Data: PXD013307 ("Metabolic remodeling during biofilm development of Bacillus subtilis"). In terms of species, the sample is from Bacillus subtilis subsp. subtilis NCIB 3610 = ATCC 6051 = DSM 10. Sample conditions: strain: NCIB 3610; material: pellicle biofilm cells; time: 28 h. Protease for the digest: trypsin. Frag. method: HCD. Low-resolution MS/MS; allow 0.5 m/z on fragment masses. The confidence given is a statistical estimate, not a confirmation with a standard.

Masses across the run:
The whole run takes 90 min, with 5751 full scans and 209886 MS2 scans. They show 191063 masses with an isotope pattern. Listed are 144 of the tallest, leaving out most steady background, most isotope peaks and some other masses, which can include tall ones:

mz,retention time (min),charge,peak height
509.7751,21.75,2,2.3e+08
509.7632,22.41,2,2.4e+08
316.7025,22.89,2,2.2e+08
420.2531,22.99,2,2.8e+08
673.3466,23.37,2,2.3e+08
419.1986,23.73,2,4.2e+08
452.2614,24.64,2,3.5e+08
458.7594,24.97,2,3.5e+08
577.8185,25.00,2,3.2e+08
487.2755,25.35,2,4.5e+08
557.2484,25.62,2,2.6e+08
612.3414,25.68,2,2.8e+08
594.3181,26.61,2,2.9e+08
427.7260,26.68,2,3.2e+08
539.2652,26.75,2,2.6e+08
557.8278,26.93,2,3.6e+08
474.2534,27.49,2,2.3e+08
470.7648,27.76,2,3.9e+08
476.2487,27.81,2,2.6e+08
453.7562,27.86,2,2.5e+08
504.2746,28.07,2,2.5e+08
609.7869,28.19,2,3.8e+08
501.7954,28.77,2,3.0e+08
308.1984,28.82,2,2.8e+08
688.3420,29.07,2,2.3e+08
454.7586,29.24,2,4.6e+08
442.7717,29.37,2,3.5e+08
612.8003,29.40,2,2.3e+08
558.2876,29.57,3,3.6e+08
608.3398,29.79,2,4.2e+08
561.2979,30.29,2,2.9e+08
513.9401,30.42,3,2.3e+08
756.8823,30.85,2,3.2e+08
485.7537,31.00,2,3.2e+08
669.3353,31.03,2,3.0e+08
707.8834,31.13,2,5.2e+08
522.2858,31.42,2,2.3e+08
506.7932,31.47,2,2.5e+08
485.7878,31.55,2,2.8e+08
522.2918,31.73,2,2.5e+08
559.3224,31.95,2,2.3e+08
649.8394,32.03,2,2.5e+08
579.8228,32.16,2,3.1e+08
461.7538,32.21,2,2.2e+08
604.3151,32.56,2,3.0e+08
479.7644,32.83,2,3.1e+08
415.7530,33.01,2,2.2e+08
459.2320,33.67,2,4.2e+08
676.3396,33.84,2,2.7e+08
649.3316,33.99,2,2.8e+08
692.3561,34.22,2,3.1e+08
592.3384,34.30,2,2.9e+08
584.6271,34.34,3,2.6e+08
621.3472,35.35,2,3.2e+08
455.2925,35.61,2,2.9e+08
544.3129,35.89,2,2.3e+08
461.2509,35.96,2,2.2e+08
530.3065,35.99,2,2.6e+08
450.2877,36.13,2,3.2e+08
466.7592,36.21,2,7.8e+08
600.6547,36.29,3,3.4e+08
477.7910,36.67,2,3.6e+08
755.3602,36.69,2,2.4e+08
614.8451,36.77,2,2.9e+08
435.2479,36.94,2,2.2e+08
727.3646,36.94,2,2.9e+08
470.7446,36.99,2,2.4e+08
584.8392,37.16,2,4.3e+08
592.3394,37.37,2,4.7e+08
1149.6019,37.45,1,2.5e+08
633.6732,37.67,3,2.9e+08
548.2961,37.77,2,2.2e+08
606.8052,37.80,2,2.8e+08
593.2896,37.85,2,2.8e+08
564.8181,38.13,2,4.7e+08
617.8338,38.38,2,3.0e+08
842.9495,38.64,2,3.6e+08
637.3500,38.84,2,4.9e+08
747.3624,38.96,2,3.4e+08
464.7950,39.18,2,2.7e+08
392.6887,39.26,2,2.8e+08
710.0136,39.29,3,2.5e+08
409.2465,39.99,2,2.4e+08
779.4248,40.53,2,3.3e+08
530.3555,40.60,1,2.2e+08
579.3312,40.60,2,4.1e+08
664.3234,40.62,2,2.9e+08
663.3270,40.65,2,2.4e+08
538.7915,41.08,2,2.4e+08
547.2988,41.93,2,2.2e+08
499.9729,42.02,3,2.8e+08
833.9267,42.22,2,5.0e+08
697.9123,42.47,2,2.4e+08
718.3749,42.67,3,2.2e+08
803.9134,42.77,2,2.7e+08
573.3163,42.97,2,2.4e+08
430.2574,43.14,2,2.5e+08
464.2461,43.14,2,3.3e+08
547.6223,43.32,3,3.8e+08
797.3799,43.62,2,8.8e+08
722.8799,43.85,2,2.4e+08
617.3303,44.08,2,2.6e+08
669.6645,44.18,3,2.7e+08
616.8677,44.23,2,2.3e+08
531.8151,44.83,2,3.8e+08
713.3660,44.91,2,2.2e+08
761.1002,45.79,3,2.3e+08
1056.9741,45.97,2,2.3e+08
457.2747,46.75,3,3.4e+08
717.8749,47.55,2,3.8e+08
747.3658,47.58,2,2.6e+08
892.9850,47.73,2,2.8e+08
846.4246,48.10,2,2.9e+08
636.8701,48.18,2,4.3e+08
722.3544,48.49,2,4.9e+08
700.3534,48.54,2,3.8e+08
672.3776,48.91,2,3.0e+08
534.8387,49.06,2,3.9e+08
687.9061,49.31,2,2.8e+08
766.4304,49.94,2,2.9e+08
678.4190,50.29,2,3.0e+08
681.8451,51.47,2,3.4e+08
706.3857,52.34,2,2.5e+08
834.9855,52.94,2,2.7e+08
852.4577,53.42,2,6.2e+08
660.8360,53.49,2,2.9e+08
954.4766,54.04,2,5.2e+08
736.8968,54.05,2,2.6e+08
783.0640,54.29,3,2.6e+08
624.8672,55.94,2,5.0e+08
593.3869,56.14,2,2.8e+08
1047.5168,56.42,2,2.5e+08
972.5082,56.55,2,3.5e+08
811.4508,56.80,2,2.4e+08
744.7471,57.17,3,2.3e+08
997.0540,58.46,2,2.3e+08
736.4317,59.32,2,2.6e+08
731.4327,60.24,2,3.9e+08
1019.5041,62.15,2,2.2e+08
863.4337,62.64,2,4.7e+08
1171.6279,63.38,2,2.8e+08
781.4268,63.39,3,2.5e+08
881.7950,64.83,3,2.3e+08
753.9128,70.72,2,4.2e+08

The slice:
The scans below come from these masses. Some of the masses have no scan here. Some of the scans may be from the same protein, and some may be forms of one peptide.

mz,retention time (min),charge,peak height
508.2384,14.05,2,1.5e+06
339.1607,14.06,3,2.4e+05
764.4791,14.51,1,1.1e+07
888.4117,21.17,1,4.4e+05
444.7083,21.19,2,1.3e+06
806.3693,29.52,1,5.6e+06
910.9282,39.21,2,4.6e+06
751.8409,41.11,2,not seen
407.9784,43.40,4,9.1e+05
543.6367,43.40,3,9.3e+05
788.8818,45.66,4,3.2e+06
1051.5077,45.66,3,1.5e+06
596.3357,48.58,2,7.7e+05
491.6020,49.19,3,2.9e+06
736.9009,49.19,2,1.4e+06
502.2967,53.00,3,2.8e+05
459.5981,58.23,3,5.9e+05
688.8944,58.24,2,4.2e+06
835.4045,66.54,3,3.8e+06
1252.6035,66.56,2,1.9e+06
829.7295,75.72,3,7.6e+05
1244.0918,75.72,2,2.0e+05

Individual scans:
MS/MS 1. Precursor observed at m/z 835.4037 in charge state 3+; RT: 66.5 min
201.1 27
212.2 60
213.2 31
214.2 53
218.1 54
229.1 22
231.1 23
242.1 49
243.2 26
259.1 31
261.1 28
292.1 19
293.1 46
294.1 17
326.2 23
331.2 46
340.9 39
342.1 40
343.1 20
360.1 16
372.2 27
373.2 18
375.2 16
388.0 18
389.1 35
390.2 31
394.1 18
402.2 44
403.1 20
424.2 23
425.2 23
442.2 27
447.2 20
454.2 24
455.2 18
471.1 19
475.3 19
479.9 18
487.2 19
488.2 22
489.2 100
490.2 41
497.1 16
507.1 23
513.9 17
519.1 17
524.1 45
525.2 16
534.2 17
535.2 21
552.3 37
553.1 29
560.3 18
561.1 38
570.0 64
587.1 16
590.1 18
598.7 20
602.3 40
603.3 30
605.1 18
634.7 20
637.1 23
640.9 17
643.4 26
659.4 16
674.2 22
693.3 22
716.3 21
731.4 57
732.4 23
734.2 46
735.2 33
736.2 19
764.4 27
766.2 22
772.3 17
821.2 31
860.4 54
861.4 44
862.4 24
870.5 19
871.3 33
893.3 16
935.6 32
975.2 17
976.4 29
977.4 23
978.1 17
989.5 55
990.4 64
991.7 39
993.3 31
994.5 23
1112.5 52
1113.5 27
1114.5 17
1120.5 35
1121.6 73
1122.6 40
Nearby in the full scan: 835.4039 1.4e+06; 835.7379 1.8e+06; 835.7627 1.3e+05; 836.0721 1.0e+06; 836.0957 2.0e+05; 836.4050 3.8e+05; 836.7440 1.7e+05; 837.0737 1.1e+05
Explained peaks:
m/z 218.1: y(2)
m/z 242.1: b(2)
m/z 331.2: y(3)
m/z 389.1: b(3)
m/z 402.2: y(4)
m/z 489.2: y(5)
m/z 490.2: y(5) isotope
m/z 534.2: b(4)-H2O
m/z 535.2: b(4)-NH3
m/z 552.3: b(4)
m/z 561.1: y(10) 2+
m/z 602.3: y(6)
m/z 643.4: b(10) 2+
m/z 731.4: y(7)
m/z 732.4: y(7) isotope
m/z 860.4: y(8)
m/z 871.3: y(15) 2+
m/z 976.4: b(8)-NH3
m/z 989.5: y(9)
m/z 1120.5: y(10)
Top hit: QIFYPNETYEVMEEEISALAK
How sure: almost certain

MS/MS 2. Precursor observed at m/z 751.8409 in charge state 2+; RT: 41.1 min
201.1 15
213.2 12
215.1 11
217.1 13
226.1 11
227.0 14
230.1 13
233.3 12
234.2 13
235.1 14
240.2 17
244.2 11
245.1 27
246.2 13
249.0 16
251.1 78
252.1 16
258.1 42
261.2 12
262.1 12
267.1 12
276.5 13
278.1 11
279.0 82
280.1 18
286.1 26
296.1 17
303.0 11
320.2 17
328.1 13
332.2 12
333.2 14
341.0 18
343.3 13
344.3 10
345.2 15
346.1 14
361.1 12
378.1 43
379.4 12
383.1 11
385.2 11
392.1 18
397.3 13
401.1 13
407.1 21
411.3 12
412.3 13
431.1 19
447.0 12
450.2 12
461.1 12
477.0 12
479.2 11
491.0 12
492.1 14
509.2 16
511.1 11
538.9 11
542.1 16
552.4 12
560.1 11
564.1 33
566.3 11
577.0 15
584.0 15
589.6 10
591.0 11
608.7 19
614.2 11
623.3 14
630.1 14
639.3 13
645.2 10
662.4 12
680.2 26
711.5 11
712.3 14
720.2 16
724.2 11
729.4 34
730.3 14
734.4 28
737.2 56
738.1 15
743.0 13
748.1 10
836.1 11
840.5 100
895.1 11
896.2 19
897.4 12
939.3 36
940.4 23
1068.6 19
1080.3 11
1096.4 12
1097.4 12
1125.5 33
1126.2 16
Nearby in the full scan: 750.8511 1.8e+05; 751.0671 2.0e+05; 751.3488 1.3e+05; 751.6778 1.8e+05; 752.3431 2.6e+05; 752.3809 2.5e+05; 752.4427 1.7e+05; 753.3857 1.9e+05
Explained peaks:
m/z 234.2: y(2)
m/z 251.1: a(2)
m/z 279.0: b(2)
m/z 378.1: b(3)
m/z 509.2: y(4)
m/z 564.1: b(4)
m/z 566.3: y(5)
m/z 623.3: y(6)
m/z 645.2: b(5)-H2O
m/z 743.0: p-H2O 2+
m/z 840.5: y(8)
m/z 939.3: y(9)
m/z 940.4: y(9) isotope
m/z 1125.5: y(10)
Top hit: DYVWVC[Carbamidomethyl]GGGFQSK
How sure: almost certain

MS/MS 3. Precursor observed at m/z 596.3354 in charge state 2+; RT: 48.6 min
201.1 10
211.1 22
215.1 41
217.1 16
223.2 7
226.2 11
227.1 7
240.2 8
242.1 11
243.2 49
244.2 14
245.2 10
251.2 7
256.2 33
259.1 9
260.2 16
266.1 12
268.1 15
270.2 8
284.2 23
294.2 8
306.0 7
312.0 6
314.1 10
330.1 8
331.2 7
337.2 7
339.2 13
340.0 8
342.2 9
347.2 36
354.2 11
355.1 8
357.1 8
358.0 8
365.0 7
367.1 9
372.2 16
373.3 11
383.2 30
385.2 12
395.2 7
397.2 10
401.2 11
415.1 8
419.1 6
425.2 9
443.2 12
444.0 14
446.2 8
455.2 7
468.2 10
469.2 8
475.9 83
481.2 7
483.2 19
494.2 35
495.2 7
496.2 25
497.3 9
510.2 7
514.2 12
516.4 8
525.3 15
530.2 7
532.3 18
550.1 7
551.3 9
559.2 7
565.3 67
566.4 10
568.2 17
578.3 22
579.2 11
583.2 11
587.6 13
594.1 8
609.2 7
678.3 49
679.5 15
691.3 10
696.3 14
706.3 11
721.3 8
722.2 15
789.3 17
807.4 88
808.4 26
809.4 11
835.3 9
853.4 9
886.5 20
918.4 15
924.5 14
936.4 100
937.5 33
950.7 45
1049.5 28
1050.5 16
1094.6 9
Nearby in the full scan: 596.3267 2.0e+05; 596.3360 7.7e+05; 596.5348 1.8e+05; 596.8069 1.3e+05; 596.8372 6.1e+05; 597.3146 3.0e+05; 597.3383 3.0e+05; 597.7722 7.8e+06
Explained peaks:
m/z 242.1: y(2)-H2O
m/z 243.2: y(2)-NH3
m/z 256.2: b(3)
m/z 260.2: y(2)
m/z 330.1: y(3)-NH3
m/z 347.2: y(3)
m/z 357.1: a(4)
m/z 367.1: b(4)-H2O
m/z 385.2: b(4)
m/z 395.2: y(7)-H2O 2+
m/z 494.2: y(4)
m/z 495.2: y(4) isotope
m/z 496.2: b(5)-H2O
m/z 497.3: b(5)-H2O isotope
m/z 514.2: b(5)
m/z 516.4: y(9)-H2O 2+
m/z 525.3: y(9) 2+
m/z 565.3: y(5)
m/z 566.4: y(5) isotope
m/z 609.2: b(6)-H2O
m/z 678.3: y(6)
m/z 807.4: y(7)
m/z 808.4: y(7) isotope
m/z 936.4: y(8)
m/z 937.5: y(8) isotope
m/z 1049.5: y(9)
m/z 1050.5: y(9) isotope
Top hit: AALEEIAFSIK
How sure: almost certain

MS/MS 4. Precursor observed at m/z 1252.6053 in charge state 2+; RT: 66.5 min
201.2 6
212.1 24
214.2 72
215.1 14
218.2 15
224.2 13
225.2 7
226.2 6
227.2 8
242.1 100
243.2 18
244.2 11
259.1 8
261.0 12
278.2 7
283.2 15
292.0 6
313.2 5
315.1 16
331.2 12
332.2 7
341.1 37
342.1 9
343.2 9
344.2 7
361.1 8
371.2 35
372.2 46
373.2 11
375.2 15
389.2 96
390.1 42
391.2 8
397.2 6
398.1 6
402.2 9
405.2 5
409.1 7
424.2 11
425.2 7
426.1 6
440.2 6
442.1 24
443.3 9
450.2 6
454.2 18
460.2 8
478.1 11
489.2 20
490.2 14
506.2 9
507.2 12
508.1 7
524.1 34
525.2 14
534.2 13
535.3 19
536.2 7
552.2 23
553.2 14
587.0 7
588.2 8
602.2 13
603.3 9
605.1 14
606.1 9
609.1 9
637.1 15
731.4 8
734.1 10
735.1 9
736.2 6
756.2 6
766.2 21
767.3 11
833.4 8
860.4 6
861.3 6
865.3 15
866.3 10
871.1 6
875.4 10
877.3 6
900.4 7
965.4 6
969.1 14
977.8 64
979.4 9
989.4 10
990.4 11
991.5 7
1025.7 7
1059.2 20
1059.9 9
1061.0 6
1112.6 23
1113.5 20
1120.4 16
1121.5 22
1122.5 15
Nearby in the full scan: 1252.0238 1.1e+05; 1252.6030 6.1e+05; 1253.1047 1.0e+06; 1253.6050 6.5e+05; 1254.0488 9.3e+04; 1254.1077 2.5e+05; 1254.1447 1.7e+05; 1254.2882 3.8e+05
Same neutral mass as scan 1, in a different charge state and at about the same time. The peaks in common include scan 1's y(3), y(4), y(5), y(6), y(7), y(8), y(9) and y(10).
Explained peaks:
m/z 214.2: a(2)
m/z 218.2: y(2)
m/z 242.1: b(2)
m/z 313.2: y(3)-H2O
m/z 331.2: y(3)
m/z 361.1: a(3)
m/z 371.2: b(3)-H2O
m/z 372.2: b(3)-NH3
m/z 373.2: b(3)-NH3 isotope
m/z 389.2: b(3)
m/z 402.2: y(4)
m/z 489.2: y(5)
m/z 534.2: b(4)-H2O
m/z 552.2: b(4)
m/z 602.2: y(6)
m/z 731.4: y(7)
m/z 860.4: y(8)
m/z 875.4: b(7)-NH3
m/z 965.4: a(8)
m/z 989.4: y(9)
m/z 1120.4: y(10)
Top hit: QIFYPNETYEVMEEEISALAK
How sure: almost certain

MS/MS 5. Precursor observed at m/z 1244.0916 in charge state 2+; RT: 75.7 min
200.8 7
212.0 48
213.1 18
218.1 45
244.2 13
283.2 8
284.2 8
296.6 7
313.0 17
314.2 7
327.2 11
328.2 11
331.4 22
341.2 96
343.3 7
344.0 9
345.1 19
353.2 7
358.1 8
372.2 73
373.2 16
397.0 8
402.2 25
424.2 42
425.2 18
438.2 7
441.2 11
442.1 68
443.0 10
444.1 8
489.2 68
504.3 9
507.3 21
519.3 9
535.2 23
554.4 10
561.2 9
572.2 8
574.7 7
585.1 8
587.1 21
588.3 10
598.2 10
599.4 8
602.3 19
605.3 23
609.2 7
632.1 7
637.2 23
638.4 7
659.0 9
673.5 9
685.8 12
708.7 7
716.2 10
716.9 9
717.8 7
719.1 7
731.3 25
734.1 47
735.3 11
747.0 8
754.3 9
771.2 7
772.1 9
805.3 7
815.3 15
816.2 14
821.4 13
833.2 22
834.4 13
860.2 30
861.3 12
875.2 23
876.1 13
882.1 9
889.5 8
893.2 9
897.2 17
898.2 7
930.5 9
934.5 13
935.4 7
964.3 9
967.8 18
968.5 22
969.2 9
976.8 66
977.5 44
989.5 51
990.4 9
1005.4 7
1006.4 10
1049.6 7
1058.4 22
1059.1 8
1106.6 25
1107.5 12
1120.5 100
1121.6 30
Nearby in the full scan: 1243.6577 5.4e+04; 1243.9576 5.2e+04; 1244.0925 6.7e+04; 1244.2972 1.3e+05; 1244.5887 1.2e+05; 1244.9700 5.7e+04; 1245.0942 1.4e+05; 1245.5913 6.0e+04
Compared with scan 1, this peptide measures about 17.02 Da lighter. Recurring here: scan 1's y(2), y(3), y(4), y(5), y(6), y(7), y(9) and y(10). Moved by the same mass: scan 1's b(3) to 372.2, b(4) to 535.2.
Explained peaks:
m/z 218.1: y(2)
m/z 331.4: y(3)
m/z 344.0: a(3)
m/z 372.2: b(3)
m/z 373.2: b(3) isotope
m/z 402.2: y(4)
m/z 489.2: y(5)
m/z 507.3: a(4)
m/z 535.2: b(4)
m/z 602.3: y(6)
m/z 632.1: b(5)
m/z 731.3: y(7)
m/z 989.5: y(9)
m/z 990.4: y(9) isotope
m/z 1120.5: y(10)
m/z 1121.6: y(10) isotope
Top hit: [Gln->pyro-Glu]-QIFYPNETYEVMEEEISALAK
How sure: almost certain

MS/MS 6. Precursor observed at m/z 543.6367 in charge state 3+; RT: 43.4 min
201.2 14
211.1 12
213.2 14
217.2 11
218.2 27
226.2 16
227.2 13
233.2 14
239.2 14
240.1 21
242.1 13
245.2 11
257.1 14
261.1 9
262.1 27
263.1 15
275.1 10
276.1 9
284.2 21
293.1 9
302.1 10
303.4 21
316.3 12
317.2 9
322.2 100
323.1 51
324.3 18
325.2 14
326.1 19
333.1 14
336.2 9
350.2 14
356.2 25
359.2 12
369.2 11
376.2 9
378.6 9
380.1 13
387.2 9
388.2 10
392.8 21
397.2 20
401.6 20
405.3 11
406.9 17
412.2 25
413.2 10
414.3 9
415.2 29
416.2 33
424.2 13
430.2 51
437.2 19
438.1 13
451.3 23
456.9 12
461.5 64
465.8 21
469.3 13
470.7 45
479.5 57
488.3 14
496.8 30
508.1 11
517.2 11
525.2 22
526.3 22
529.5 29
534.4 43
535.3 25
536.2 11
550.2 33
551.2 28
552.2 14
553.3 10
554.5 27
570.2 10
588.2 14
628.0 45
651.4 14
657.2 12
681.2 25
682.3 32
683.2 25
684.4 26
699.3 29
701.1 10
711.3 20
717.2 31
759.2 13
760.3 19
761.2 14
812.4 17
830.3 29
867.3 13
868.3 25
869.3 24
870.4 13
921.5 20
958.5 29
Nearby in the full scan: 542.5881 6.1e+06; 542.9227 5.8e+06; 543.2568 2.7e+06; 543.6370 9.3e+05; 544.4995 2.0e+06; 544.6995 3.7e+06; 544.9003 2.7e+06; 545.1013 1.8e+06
Explained peaks:
m/z 262.1: b(3)
m/z 416.2: y(3)
m/z 461.5: y(8) 2+
m/z 496.8: y(9) 2+
m/z 554.5: y(10) 2+
m/z 628.0: y(11) 2+
m/z 684.4: y(12) 2+
m/z 711.3: y(6)
m/z 921.5: y(8)
Top hit: GGFLFDAPLSAHLKR
How sure: highly likely

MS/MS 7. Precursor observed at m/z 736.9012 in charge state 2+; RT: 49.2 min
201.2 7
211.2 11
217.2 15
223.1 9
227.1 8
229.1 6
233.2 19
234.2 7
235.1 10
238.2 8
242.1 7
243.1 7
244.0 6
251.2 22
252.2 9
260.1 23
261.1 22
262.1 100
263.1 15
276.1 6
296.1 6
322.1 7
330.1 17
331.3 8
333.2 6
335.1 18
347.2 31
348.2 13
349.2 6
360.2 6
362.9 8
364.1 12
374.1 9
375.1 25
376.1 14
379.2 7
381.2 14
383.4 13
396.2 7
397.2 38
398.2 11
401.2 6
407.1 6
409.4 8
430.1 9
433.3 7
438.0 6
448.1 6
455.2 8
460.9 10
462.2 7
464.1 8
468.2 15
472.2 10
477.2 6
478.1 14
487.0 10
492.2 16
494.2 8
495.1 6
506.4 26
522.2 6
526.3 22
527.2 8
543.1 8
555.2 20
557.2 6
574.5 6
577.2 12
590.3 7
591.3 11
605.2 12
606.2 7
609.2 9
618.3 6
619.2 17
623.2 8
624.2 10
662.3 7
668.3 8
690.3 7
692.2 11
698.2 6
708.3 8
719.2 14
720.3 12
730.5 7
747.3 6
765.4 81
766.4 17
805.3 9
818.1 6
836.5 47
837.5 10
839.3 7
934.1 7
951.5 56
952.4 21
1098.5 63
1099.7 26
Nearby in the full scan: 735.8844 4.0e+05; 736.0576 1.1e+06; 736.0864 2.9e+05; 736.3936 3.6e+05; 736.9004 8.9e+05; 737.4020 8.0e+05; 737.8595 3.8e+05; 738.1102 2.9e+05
Against scan 6, the neutral mass is about 156.10 Da lighter. Recurring here: scan 6's b(3). Shifted by that mass, divided by the ion's charge: that scan's y(3) to 260.1 (y(2) here), y(6) to 555.2 (y(5) here), y(8) to 765.4 (y(7) here), y(8) 2+ to 383.4 (y(7) 2+ here).
Explained peaks:
m/z 242.1: y(2)-H2O
m/z 260.1: y(2)
m/z 262.1: b(3)
m/z 375.1: b(4)
m/z 379.2: y(3)-H2O
m/z 383.4: y(7) 2+
m/z 397.2: y(3)
m/z 398.2: y(3) isotope
m/z 468.2: y(4)
m/z 494.2: a(5)
m/z 522.2: b(5)
m/z 555.2: y(5)
m/z 609.2: a(6)
m/z 619.2: b(6)-H2O
m/z 668.3: y(6)
m/z 690.3: b(7)-H2O
m/z 708.3: b(7)
m/z 747.3: y(7)-H2O
m/z 765.4: y(7)
m/z 766.4: y(7) isotope
m/z 805.3: b(8)
m/z 836.5: y(8)
m/z 837.5: y(8) isotope
m/z 951.5: y(9)
m/z 952.4: y(9) isotope
m/z 1098.5: y(10)
m/z 1099.7: y(10) isotope
Top hit: GGFLFDAPLSAHLK
How sure: almost certain

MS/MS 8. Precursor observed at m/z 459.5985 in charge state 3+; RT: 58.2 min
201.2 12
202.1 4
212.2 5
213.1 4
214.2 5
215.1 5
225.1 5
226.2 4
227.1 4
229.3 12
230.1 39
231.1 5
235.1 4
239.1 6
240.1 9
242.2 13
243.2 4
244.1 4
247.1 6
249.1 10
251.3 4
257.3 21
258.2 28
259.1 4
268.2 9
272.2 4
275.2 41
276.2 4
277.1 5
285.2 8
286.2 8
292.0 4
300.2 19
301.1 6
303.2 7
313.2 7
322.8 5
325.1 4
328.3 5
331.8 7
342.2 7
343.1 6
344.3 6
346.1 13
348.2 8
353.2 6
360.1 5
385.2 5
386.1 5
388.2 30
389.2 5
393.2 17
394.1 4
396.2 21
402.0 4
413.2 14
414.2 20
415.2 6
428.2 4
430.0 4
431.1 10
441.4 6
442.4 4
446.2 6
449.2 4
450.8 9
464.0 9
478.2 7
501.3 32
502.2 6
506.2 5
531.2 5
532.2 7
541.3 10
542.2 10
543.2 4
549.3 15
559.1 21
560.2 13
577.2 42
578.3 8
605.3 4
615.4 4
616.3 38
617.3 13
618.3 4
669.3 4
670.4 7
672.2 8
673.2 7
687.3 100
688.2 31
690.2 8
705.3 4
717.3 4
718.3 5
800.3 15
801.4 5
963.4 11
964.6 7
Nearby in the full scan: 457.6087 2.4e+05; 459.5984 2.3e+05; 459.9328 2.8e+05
Explained peaks:
m/z 275.2: y(2)
m/z 286.2: b(3)
m/z 346.1: b(6) 2+
m/z 388.2: y(3)
m/z 389.2: y(3) isotope
m/z 396.2: b(4)-H2O
m/z 414.2: b(4)
m/z 415.2: b(4) isotope
m/z 501.3: y(4)
m/z 502.2: y(4) isotope
m/z 549.3: a(5)
m/z 559.1: b(5)-H2O
m/z 577.2: b(5)
m/z 578.3: b(5) isotope
m/z 616.3: y(5)
m/z 617.3: y(5) isotope
m/z 687.3: y(6)
m/z 688.2: y(6) isotope
m/z 800.3: y(7)
m/z 801.4: y(7) isotope
m/z 963.4: y(8)
m/z 964.6: y(8) isotope
Top hit: ALTQYIADLLQK
How sure: almost certain

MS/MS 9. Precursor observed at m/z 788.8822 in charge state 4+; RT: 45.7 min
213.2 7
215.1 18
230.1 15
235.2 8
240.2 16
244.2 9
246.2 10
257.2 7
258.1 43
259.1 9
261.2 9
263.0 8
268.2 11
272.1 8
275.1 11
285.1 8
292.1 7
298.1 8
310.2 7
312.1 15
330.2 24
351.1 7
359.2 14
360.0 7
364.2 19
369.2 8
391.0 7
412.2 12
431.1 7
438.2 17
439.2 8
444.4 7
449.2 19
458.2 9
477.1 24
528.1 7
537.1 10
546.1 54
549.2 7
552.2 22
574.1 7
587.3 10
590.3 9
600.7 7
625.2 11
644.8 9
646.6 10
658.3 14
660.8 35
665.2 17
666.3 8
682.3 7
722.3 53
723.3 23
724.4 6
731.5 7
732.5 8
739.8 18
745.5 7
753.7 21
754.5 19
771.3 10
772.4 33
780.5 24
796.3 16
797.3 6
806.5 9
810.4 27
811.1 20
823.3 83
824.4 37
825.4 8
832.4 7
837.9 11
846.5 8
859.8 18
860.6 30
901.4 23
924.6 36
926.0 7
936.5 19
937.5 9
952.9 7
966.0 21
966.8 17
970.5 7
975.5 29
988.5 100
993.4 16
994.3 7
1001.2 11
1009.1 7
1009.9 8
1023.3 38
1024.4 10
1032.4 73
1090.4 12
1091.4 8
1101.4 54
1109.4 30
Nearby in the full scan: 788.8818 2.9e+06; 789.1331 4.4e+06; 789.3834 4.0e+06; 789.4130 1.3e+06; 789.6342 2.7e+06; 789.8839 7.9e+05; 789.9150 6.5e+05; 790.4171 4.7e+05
Explained peaks:
m/z 230.1: a(2)
m/z 257.2: y(2)-H2O
m/z 258.1: b(2)
m/z 275.1: y(2)
m/z 438.2: y(3)
m/z 552.2: y(4)
m/z 660.8: b(11) 2+
m/z 665.2: y(5)
m/z 666.3: y(5) isotope
m/z 722.3: y(6)
m/z 723.3: y(6) isotope
m/z 810.4: b(13) 2+
m/z 823.3: y(7)
m/z 824.4: y(7) isotope
m/z 859.8: b(14) 2+
m/z 924.6: b(15) 2+
m/z 936.5: y(8)
m/z 937.5: y(8) isotope
m/z 966.0: b(16)-H2O 2+ or y(25) 3+
m/z 993.4: y(9)
m/z 994.3: y(9) isotope
m/z 1032.4: b(17) 2+
m/z 1090.4: y(10)
m/z 1091.4: y(10) isotope
m/z 1109.4: b(19) 2+ or b(9)-NH3
Top hit: AWLNC[Carbamidomethyl]HTDQGHWLVETNPGITGLNYQK
How sure: almost certain

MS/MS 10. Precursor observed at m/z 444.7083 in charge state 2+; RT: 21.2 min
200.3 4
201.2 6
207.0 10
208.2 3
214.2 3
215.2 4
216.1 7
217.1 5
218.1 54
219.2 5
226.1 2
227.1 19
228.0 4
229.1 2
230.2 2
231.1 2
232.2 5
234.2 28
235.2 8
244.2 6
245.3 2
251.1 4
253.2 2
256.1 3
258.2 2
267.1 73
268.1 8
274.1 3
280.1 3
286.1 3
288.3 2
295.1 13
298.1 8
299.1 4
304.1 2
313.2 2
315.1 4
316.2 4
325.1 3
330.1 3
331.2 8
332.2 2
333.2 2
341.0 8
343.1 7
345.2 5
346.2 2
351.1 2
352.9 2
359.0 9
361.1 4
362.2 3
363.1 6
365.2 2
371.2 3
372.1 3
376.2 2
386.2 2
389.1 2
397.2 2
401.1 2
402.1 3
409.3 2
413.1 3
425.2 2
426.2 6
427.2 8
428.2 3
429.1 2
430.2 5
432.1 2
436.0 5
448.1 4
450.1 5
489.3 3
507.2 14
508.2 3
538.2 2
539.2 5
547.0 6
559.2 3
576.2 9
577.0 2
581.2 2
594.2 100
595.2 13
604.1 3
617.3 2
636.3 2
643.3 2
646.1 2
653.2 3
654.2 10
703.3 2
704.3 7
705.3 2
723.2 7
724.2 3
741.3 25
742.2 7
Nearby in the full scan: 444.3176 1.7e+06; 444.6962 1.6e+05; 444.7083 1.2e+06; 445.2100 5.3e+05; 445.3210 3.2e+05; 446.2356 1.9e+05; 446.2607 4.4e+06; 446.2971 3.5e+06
Explained peaks:
m/z 234.2: y(2)
m/z 267.1: a(2)
m/z 295.1: b(2)
m/z 363.1: y(3)
m/z 432.1: y(4)-H2O
m/z 450.1: y(4)
m/z 507.2: y(5)
m/z 576.2: y(6)-H2O
m/z 577.0: y(6)-H2O isotope
m/z 594.2: y(6)
m/z 595.2: y(6) isotope
m/z 741.3: y(7)
Top hit: FFSGSESK
How sure: almost certain

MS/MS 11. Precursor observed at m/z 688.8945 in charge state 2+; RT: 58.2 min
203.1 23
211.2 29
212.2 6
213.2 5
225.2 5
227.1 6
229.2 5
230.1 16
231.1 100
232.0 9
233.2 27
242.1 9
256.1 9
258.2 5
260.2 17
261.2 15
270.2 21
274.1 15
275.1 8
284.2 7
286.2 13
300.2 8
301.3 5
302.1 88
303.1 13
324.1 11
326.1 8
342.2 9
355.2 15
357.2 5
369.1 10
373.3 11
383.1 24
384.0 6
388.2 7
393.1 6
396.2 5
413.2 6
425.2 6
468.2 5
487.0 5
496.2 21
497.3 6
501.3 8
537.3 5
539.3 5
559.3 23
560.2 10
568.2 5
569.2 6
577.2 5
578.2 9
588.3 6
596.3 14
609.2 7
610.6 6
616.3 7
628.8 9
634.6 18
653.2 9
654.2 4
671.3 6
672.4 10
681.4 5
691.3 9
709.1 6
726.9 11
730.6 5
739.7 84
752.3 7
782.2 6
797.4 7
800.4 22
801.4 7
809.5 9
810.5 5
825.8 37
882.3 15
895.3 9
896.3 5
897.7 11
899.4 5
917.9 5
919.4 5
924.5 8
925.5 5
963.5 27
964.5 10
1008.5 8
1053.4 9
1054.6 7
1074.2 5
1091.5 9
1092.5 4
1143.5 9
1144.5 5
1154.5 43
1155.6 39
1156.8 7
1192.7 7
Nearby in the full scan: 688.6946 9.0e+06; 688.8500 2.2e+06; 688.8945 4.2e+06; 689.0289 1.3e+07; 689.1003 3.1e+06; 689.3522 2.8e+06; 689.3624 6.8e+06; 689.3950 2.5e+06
Same neutral mass as scan 8, in a different charge state and at about the same time. Recurring here: that scan's b(3), b(5), y(3), y(4), y(5), y(7) and y(8).
Explained peaks:
m/z 286.2: b(3)
m/z 388.2: y(3)
m/z 396.2: b(4)-H2O
m/z 501.3: y(4)
m/z 559.3: b(5)-H2O
m/z 577.2: b(5)
m/z 616.3: y(5)
m/z 653.2: y(11) 2+
m/z 672.4: b(6)-H2O
m/z 800.4: y(7)
m/z 801.4: y(7) isotope
m/z 963.5: y(8)
m/z 964.5: y(8) isotope
m/z 1091.5: y(9)
m/z 1092.5: y(9) isotope
m/z 1192.7: y(10)
Top hit: ALTQYIADLLQK
How sure: highly likely

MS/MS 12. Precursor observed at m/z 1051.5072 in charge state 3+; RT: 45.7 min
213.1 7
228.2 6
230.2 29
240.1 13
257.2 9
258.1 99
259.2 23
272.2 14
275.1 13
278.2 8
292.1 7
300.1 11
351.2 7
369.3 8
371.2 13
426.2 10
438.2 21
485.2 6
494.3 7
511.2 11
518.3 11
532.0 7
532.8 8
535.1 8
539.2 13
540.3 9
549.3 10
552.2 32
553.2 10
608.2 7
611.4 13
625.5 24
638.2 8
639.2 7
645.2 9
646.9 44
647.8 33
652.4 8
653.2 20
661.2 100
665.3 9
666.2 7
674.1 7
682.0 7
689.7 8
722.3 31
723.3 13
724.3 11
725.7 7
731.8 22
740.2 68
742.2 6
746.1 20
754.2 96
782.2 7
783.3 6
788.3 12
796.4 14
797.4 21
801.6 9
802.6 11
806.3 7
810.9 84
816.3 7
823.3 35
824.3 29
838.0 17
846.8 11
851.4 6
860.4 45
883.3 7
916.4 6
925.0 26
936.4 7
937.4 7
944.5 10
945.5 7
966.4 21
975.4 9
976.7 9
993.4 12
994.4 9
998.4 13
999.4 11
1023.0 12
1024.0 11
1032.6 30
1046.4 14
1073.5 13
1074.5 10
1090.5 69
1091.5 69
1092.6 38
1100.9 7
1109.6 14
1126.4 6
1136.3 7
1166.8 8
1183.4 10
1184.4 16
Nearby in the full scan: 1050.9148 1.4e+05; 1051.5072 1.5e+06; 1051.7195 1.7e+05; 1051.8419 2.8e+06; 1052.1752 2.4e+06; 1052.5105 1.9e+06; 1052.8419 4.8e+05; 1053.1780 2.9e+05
Same neutral mass as scan 9, in a different charge state and at about the same time. Recurring here: scan 9's y(3), y(4), y(5), y(6), y(7), y(8), y(9) and y(10).
Explained peaks:
m/z 230.2: a(2)
m/z 258.1: b(2)
m/z 275.1: y(2)
m/z 371.2: b(3)
m/z 438.2: y(3)
m/z 485.2: b(4)
m/z 552.2: y(4)
m/z 553.2: y(4) isotope
m/z 645.2: b(5)
m/z 661.2: b(11) 2+
m/z 665.3: y(5)
m/z 722.3: y(6)
m/z 723.3: y(6) isotope
m/z 754.2: b(12) 2+ or a(6)
m/z 782.2: b(6)
m/z 806.3: y(7)-NH3
m/z 823.3: y(7)
m/z 883.3: b(7)
m/z 936.4: y(8)
m/z 975.4: y(9)-H2O or b(16) 2+
m/z 993.4: y(9)
m/z 994.4: y(9) isotope
m/z 998.4: b(8)
m/z 999.4: b(8) isotope
m/z 1023.0: b(17)-H2O 2+
m/z 1073.5: y(10)-NH3
m/z 1074.5: y(10)-NH3 isotope
m/z 1090.5: y(10)
m/z 1126.4: b(9)
m/z 1183.4: b(10)
Top hit: AWLNC[Carbamidomethyl]HTDQGHWLVETNPGITGLNYQK
How sure: almost certain

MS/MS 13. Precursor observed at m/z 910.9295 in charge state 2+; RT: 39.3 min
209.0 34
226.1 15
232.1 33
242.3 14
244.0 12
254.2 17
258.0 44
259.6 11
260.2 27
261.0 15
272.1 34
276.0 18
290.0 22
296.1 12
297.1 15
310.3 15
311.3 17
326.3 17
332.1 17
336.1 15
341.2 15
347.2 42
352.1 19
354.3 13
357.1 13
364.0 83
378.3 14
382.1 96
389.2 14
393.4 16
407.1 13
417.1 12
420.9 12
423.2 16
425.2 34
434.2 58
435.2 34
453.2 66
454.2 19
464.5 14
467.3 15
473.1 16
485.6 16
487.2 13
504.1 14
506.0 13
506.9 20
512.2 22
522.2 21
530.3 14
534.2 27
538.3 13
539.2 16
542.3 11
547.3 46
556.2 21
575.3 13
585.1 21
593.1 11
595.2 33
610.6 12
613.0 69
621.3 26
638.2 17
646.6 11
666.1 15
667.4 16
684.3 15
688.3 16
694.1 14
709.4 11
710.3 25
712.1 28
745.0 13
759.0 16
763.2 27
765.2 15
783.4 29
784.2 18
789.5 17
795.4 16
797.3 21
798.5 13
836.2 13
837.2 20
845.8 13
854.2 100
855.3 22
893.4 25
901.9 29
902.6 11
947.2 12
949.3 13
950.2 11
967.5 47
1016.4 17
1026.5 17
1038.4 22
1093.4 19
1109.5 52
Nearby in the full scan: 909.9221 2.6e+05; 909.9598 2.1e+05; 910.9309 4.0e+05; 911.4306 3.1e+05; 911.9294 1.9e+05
Explained peaks:
m/z 276.0: y(2)
m/z 347.2: y(3)
m/z 364.0: b(3)-H2O
m/z 382.1: b(3)
m/z 434.2: y(4)
m/z 453.2: b(4)
m/z 454.2: b(4) isotope
m/z 547.3: y(5)
m/z 585.1: a(5)
m/z 595.2: b(5)-H2O
m/z 613.0: b(5)
m/z 684.3: a(6)
m/z 710.3: y(6)
m/z 712.1: b(6)
m/z 765.2: b(7)-H2O
m/z 783.4: b(7)
m/z 797.3: y(7)
m/z 798.5: y(7) isotope
m/z 854.2: b(8) or y(8)
m/z 901.9: p-H2O 2+
m/z 949.3: b(9)-H2O or y(9)-H2O
m/z 967.5: y(9)
m/z 1038.4: y(10)
m/z 1093.4: b(11)-H2O
m/z 1109.5: y(11)
Top hit: EDHAC[Carbamidomethyl]VAALGSYLSAEK
How sure: almost certain

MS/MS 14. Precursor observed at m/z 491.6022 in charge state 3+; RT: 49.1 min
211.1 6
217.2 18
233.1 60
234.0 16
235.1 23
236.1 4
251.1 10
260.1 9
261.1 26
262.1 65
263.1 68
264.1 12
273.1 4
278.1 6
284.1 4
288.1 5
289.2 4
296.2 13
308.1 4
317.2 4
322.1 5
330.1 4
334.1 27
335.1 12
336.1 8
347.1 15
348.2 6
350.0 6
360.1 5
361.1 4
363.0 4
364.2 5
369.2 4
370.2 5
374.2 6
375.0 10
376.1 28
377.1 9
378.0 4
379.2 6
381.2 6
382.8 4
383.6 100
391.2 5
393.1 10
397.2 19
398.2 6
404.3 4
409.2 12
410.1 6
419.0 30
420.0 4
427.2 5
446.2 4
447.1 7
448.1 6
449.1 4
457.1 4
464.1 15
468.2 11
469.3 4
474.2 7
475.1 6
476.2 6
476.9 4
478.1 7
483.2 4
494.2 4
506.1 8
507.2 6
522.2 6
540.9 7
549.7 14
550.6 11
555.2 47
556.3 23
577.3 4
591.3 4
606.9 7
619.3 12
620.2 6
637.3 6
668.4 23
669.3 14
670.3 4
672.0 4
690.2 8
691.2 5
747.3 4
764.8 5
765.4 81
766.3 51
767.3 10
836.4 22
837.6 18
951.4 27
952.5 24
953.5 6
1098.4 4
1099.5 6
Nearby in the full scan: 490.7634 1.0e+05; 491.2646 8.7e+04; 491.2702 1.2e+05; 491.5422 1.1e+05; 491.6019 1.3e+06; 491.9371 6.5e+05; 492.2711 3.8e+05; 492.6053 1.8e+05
The same neutral mass as scan 7, at another charge and at about the same time. The peaks in common include that scan's y(4), y(5), y(6), y(7), y(7) 2+, y(8), y(9) and y(10).
Explained peaks:
m/z 260.1: y(2)
m/z 262.1: b(3)
m/z 347.1: a(4)
m/z 375.0: b(4) or y(7)-NH3 2+
m/z 383.6: y(7) 2+
m/z 397.2: y(3)
m/z 398.2: y(3) isotope
m/z 419.0: y(8) 2+
m/z 468.2: y(4)
m/z 469.3: y(4) isotope
m/z 522.2: b(5)
m/z 549.7: y(10) 2+
m/z 555.2: y(5)
m/z 556.3: y(5) isotope
m/z 619.3: b(6)-H2O
m/z 620.2: b(6)-H2O isotope
m/z 637.3: b(6)
m/z 668.4: y(6)
m/z 765.4: y(7)
m/z 766.3: y(7) isotope
m/z 836.4: y(8)
m/z 951.4: y(9)
m/z 1098.4: y(10)
Top hit: GGFLFDAPLSAHLK
How sure: almost certain

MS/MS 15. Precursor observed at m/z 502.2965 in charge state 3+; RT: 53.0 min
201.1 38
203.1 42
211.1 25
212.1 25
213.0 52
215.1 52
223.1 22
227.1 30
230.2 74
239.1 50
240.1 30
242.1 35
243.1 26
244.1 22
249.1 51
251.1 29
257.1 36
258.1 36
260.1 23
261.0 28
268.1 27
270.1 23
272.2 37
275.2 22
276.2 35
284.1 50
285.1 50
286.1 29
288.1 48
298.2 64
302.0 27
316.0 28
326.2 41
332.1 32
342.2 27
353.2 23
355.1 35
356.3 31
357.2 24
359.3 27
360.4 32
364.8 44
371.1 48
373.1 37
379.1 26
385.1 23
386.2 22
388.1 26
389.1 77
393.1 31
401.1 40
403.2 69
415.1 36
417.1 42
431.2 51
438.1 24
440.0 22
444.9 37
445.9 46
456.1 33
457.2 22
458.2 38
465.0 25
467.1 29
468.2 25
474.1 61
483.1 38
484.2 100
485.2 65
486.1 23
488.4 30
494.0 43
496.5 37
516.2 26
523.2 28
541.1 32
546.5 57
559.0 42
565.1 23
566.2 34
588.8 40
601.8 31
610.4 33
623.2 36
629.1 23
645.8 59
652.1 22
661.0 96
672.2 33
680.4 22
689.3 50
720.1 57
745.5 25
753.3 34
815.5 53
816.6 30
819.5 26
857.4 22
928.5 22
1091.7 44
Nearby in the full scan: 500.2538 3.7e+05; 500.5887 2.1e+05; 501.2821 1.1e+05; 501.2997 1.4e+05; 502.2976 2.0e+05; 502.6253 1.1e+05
Relative to scan 11, the neutral mass is about 128.09 Da heavier. Moved by the same mass: scan 11's y(3) to 516.2 (y(4) here), y(7) to 928.5 (y(8) here), y(8) to 1091.7 (y(9) here).
Explained peaks:
m/z 268.1: b(3)-H2O
m/z 275.2: y(2)
m/z 373.1: y(6) 2+
m/z 403.2: y(3)
m/z 465.0: y(8) 2+
m/z 496.5: p-H2O 3+
m/z 516.2: y(4)
m/z 546.5: y(9) 2+
m/z 610.4: y(10) 2+
m/z 661.0: y(11) 2+
m/z 680.4: b(12) 2+
m/z 815.5: y(7)
m/z 816.6: y(7) isotope
m/z 928.5: y(8)
m/z 1091.7: y(9)
Top hit: ALTQYIADLLQKK
How sure: almost certain

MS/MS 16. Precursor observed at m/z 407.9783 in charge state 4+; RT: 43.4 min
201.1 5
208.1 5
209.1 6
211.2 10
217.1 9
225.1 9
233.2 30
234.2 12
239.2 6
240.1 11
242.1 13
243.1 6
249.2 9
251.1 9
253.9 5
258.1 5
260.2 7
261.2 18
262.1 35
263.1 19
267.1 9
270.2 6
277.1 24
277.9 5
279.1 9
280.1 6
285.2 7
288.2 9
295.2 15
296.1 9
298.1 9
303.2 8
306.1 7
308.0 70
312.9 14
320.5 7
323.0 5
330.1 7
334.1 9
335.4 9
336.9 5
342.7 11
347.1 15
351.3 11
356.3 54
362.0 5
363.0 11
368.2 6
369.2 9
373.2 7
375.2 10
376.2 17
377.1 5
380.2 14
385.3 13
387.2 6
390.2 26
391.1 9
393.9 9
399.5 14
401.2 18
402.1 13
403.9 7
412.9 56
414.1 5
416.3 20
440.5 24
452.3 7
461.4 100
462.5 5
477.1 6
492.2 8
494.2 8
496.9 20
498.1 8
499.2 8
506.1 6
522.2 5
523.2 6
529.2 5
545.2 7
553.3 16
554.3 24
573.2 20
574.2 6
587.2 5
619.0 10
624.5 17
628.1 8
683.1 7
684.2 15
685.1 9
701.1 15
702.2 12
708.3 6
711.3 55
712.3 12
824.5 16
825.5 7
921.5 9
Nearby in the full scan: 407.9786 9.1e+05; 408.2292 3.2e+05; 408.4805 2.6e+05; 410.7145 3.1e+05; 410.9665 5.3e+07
The same neutral mass as scan 6, at another charge and at about the same time. Shared peaks include scan 6's b(3), y(3), y(6), y(8), y(8) 2+, y(9) 2+, y(10) 2+ and y(11) 2+.
Explained peaks:
m/z 262.1: b(3)
m/z 303.2: y(2)
m/z 308.0: y(8) 3+
m/z 312.9: y(5) 2+
m/z 356.3: y(6) 2+
m/z 375.2: b(4)
m/z 412.9: y(7) 2+
m/z 416.3: y(3)
m/z 461.4: y(8) 2+
m/z 496.9: y(9) 2+
m/z 522.2: b(5)
m/z 553.3: y(4)
m/z 554.3: y(10) 2+
m/z 624.5: y(5)
m/z 628.1: y(11) 2+
m/z 708.3: b(7)
m/z 711.3: y(6)
m/z 712.3: y(6) isotope
m/z 824.5: y(7)
m/z 825.5: y(7) isotope
m/z 921.5: y(8)
Top hit: GGFLFDAPLSAHLKR
How sure: almost certain

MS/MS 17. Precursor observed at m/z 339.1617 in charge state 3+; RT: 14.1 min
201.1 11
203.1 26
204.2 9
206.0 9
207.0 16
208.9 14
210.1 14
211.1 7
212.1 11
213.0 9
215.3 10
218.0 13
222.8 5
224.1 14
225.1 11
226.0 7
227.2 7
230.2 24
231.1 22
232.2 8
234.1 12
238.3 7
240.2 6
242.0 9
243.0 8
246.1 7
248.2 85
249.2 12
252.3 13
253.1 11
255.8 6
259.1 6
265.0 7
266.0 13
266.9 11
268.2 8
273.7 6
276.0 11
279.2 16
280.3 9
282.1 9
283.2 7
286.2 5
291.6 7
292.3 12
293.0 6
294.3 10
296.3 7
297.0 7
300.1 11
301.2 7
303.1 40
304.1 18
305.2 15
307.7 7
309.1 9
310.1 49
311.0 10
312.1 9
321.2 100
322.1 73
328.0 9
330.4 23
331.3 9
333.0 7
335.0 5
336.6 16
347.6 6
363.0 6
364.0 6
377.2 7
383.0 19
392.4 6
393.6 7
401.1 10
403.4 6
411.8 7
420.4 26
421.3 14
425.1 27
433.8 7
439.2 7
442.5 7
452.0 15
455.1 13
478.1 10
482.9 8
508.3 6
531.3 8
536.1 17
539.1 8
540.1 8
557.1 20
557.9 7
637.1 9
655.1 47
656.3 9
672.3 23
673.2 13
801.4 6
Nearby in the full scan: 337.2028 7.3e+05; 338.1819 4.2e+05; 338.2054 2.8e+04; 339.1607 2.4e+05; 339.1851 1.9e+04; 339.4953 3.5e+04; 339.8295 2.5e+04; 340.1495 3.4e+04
Explained peaks:
m/z 215.3: b(2)
m/z 230.2: b(4) 2+ or y(2)-H2O
m/z 248.2: y(2)
m/z 279.2: y(5) 2+
m/z 336.6: y(6) 2+
m/z 401.1: y(7) 2+
m/z 420.4: y(4)
m/z 452.0: y(8) 2+
m/z 672.3: y(6)
m/z 673.2: y(6) isotope
m/z 801.4: y(7)
Top hit: ITEDHGDTK
How sure: almost certain

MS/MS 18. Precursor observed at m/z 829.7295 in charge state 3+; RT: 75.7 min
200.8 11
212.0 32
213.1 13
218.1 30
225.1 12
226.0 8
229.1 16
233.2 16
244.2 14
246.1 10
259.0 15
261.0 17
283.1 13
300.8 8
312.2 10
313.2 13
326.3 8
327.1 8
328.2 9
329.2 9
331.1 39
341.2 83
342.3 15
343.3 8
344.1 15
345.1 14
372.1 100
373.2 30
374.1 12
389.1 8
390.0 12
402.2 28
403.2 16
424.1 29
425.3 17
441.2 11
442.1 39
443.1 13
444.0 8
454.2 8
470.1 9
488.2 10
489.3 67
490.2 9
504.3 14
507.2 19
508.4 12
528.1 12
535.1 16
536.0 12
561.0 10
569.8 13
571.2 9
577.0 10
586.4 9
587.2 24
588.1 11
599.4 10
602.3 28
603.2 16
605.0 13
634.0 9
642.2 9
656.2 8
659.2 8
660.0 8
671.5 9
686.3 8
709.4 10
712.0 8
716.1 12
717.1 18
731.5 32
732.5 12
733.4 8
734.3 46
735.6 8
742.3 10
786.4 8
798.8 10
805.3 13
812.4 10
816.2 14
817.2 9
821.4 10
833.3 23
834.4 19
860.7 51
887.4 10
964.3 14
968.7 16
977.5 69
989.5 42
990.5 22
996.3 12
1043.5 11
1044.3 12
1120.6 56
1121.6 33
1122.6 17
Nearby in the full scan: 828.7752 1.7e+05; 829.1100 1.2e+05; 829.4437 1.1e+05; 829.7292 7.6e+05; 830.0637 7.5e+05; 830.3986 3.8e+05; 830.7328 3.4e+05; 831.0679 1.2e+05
Same neutral mass as scan 5, in a different charge state and at about the same time. The peaks in common include that scan's y(2), y(3), y(4), y(5), y(6), y(7), y(9) and y(10).
Explained peaks:
m/z 218.1: y(2)
m/z 225.1: b(2)
m/z 313.2: y(3)-H2O
m/z 331.1: y(3)
m/z 344.1: a(3)
m/z 372.1: b(3)
m/z 373.2: b(3) isotope
m/z 402.2: y(4)
m/z 489.3: y(5)
m/z 490.2: y(5) isotope
m/z 535.1: b(4)
m/z 561.0: y(10) 2+
m/z 602.3: y(6)
m/z 731.5: y(7)
m/z 732.5: y(7) isotope
m/z 860.7: y(8)
m/z 977.5: y(17) 2+
m/z 989.5: y(9)
m/z 990.5: y(9) isotope
m/z 1043.5: b(17) 2+
m/z 1120.6: y(10)
m/z 1121.6: y(10) isotope
Top hit: [Gln->pyro-Glu]-QIFYPNETYEVMEEEISALAK
How sure: almost certain

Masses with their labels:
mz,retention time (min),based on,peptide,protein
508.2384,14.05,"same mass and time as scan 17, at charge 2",ITEDHGDTK,yoaC
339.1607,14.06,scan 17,ITEDHGDTK,yoaC
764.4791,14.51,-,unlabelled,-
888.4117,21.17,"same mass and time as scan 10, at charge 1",FFSGSESK,yoaC
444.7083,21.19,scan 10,FFSGSESK,yoaC
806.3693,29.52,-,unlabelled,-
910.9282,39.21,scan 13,EDHAC[Carbamidomethyl]VAALGSYLSAEK,yoaC
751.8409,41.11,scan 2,DYVWVC[Carbamidomethyl]GGGFQSK,yoaC
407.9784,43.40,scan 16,GGFLFDAPLSAHLKR,yoaC
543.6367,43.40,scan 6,GGFLFDAPLSAHLKR,yoaC
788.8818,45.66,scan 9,AWLNC[Carbamidomethyl]HTDQGHWLVETNPGITGLNYQK,yoaC
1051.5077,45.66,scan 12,AWLNC[Carbamidomethyl]HTDQGHWLVETNPGITGLNYQK,yoaC
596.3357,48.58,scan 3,AALEEIAFSIK,yoaC
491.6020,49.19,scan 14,GGFLFDAPLSAHLK,yoaC
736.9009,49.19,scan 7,GGFLFDAPLSAHLK,yoaC
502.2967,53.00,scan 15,ALTQYIADLLQKK,yoaC
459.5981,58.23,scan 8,ALTQYIADLLQK,yoaC
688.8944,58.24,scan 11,ALTQYIADLLQK,yoaC
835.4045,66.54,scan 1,QIFYPNETYEVMEEEISALAK,yoaC
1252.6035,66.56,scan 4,QIFYPNETYEVMEEEISALAK,yoaC
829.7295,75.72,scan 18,[Gln->pyro-Glu]-QIFYPNETYEVMEEEISALAK,yoaC
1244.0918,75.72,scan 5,[Gln->pyro-Glu]-QIFYPNETYEVMEEEISALAK,yoaC

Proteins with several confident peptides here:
- Scans 1, 2, 3, 4, 5, 6, 7, 8, 9, 10, 11, 12, 13, 14, 15, 16, 17 and 18: 11 peptides of Putative sugar kinase YoaC (yoaC, O34861). These scans cover residues 267-275, 278-304, 307-344, 350-364, 370-380, 395-420 and 477-484 of its 487 residues.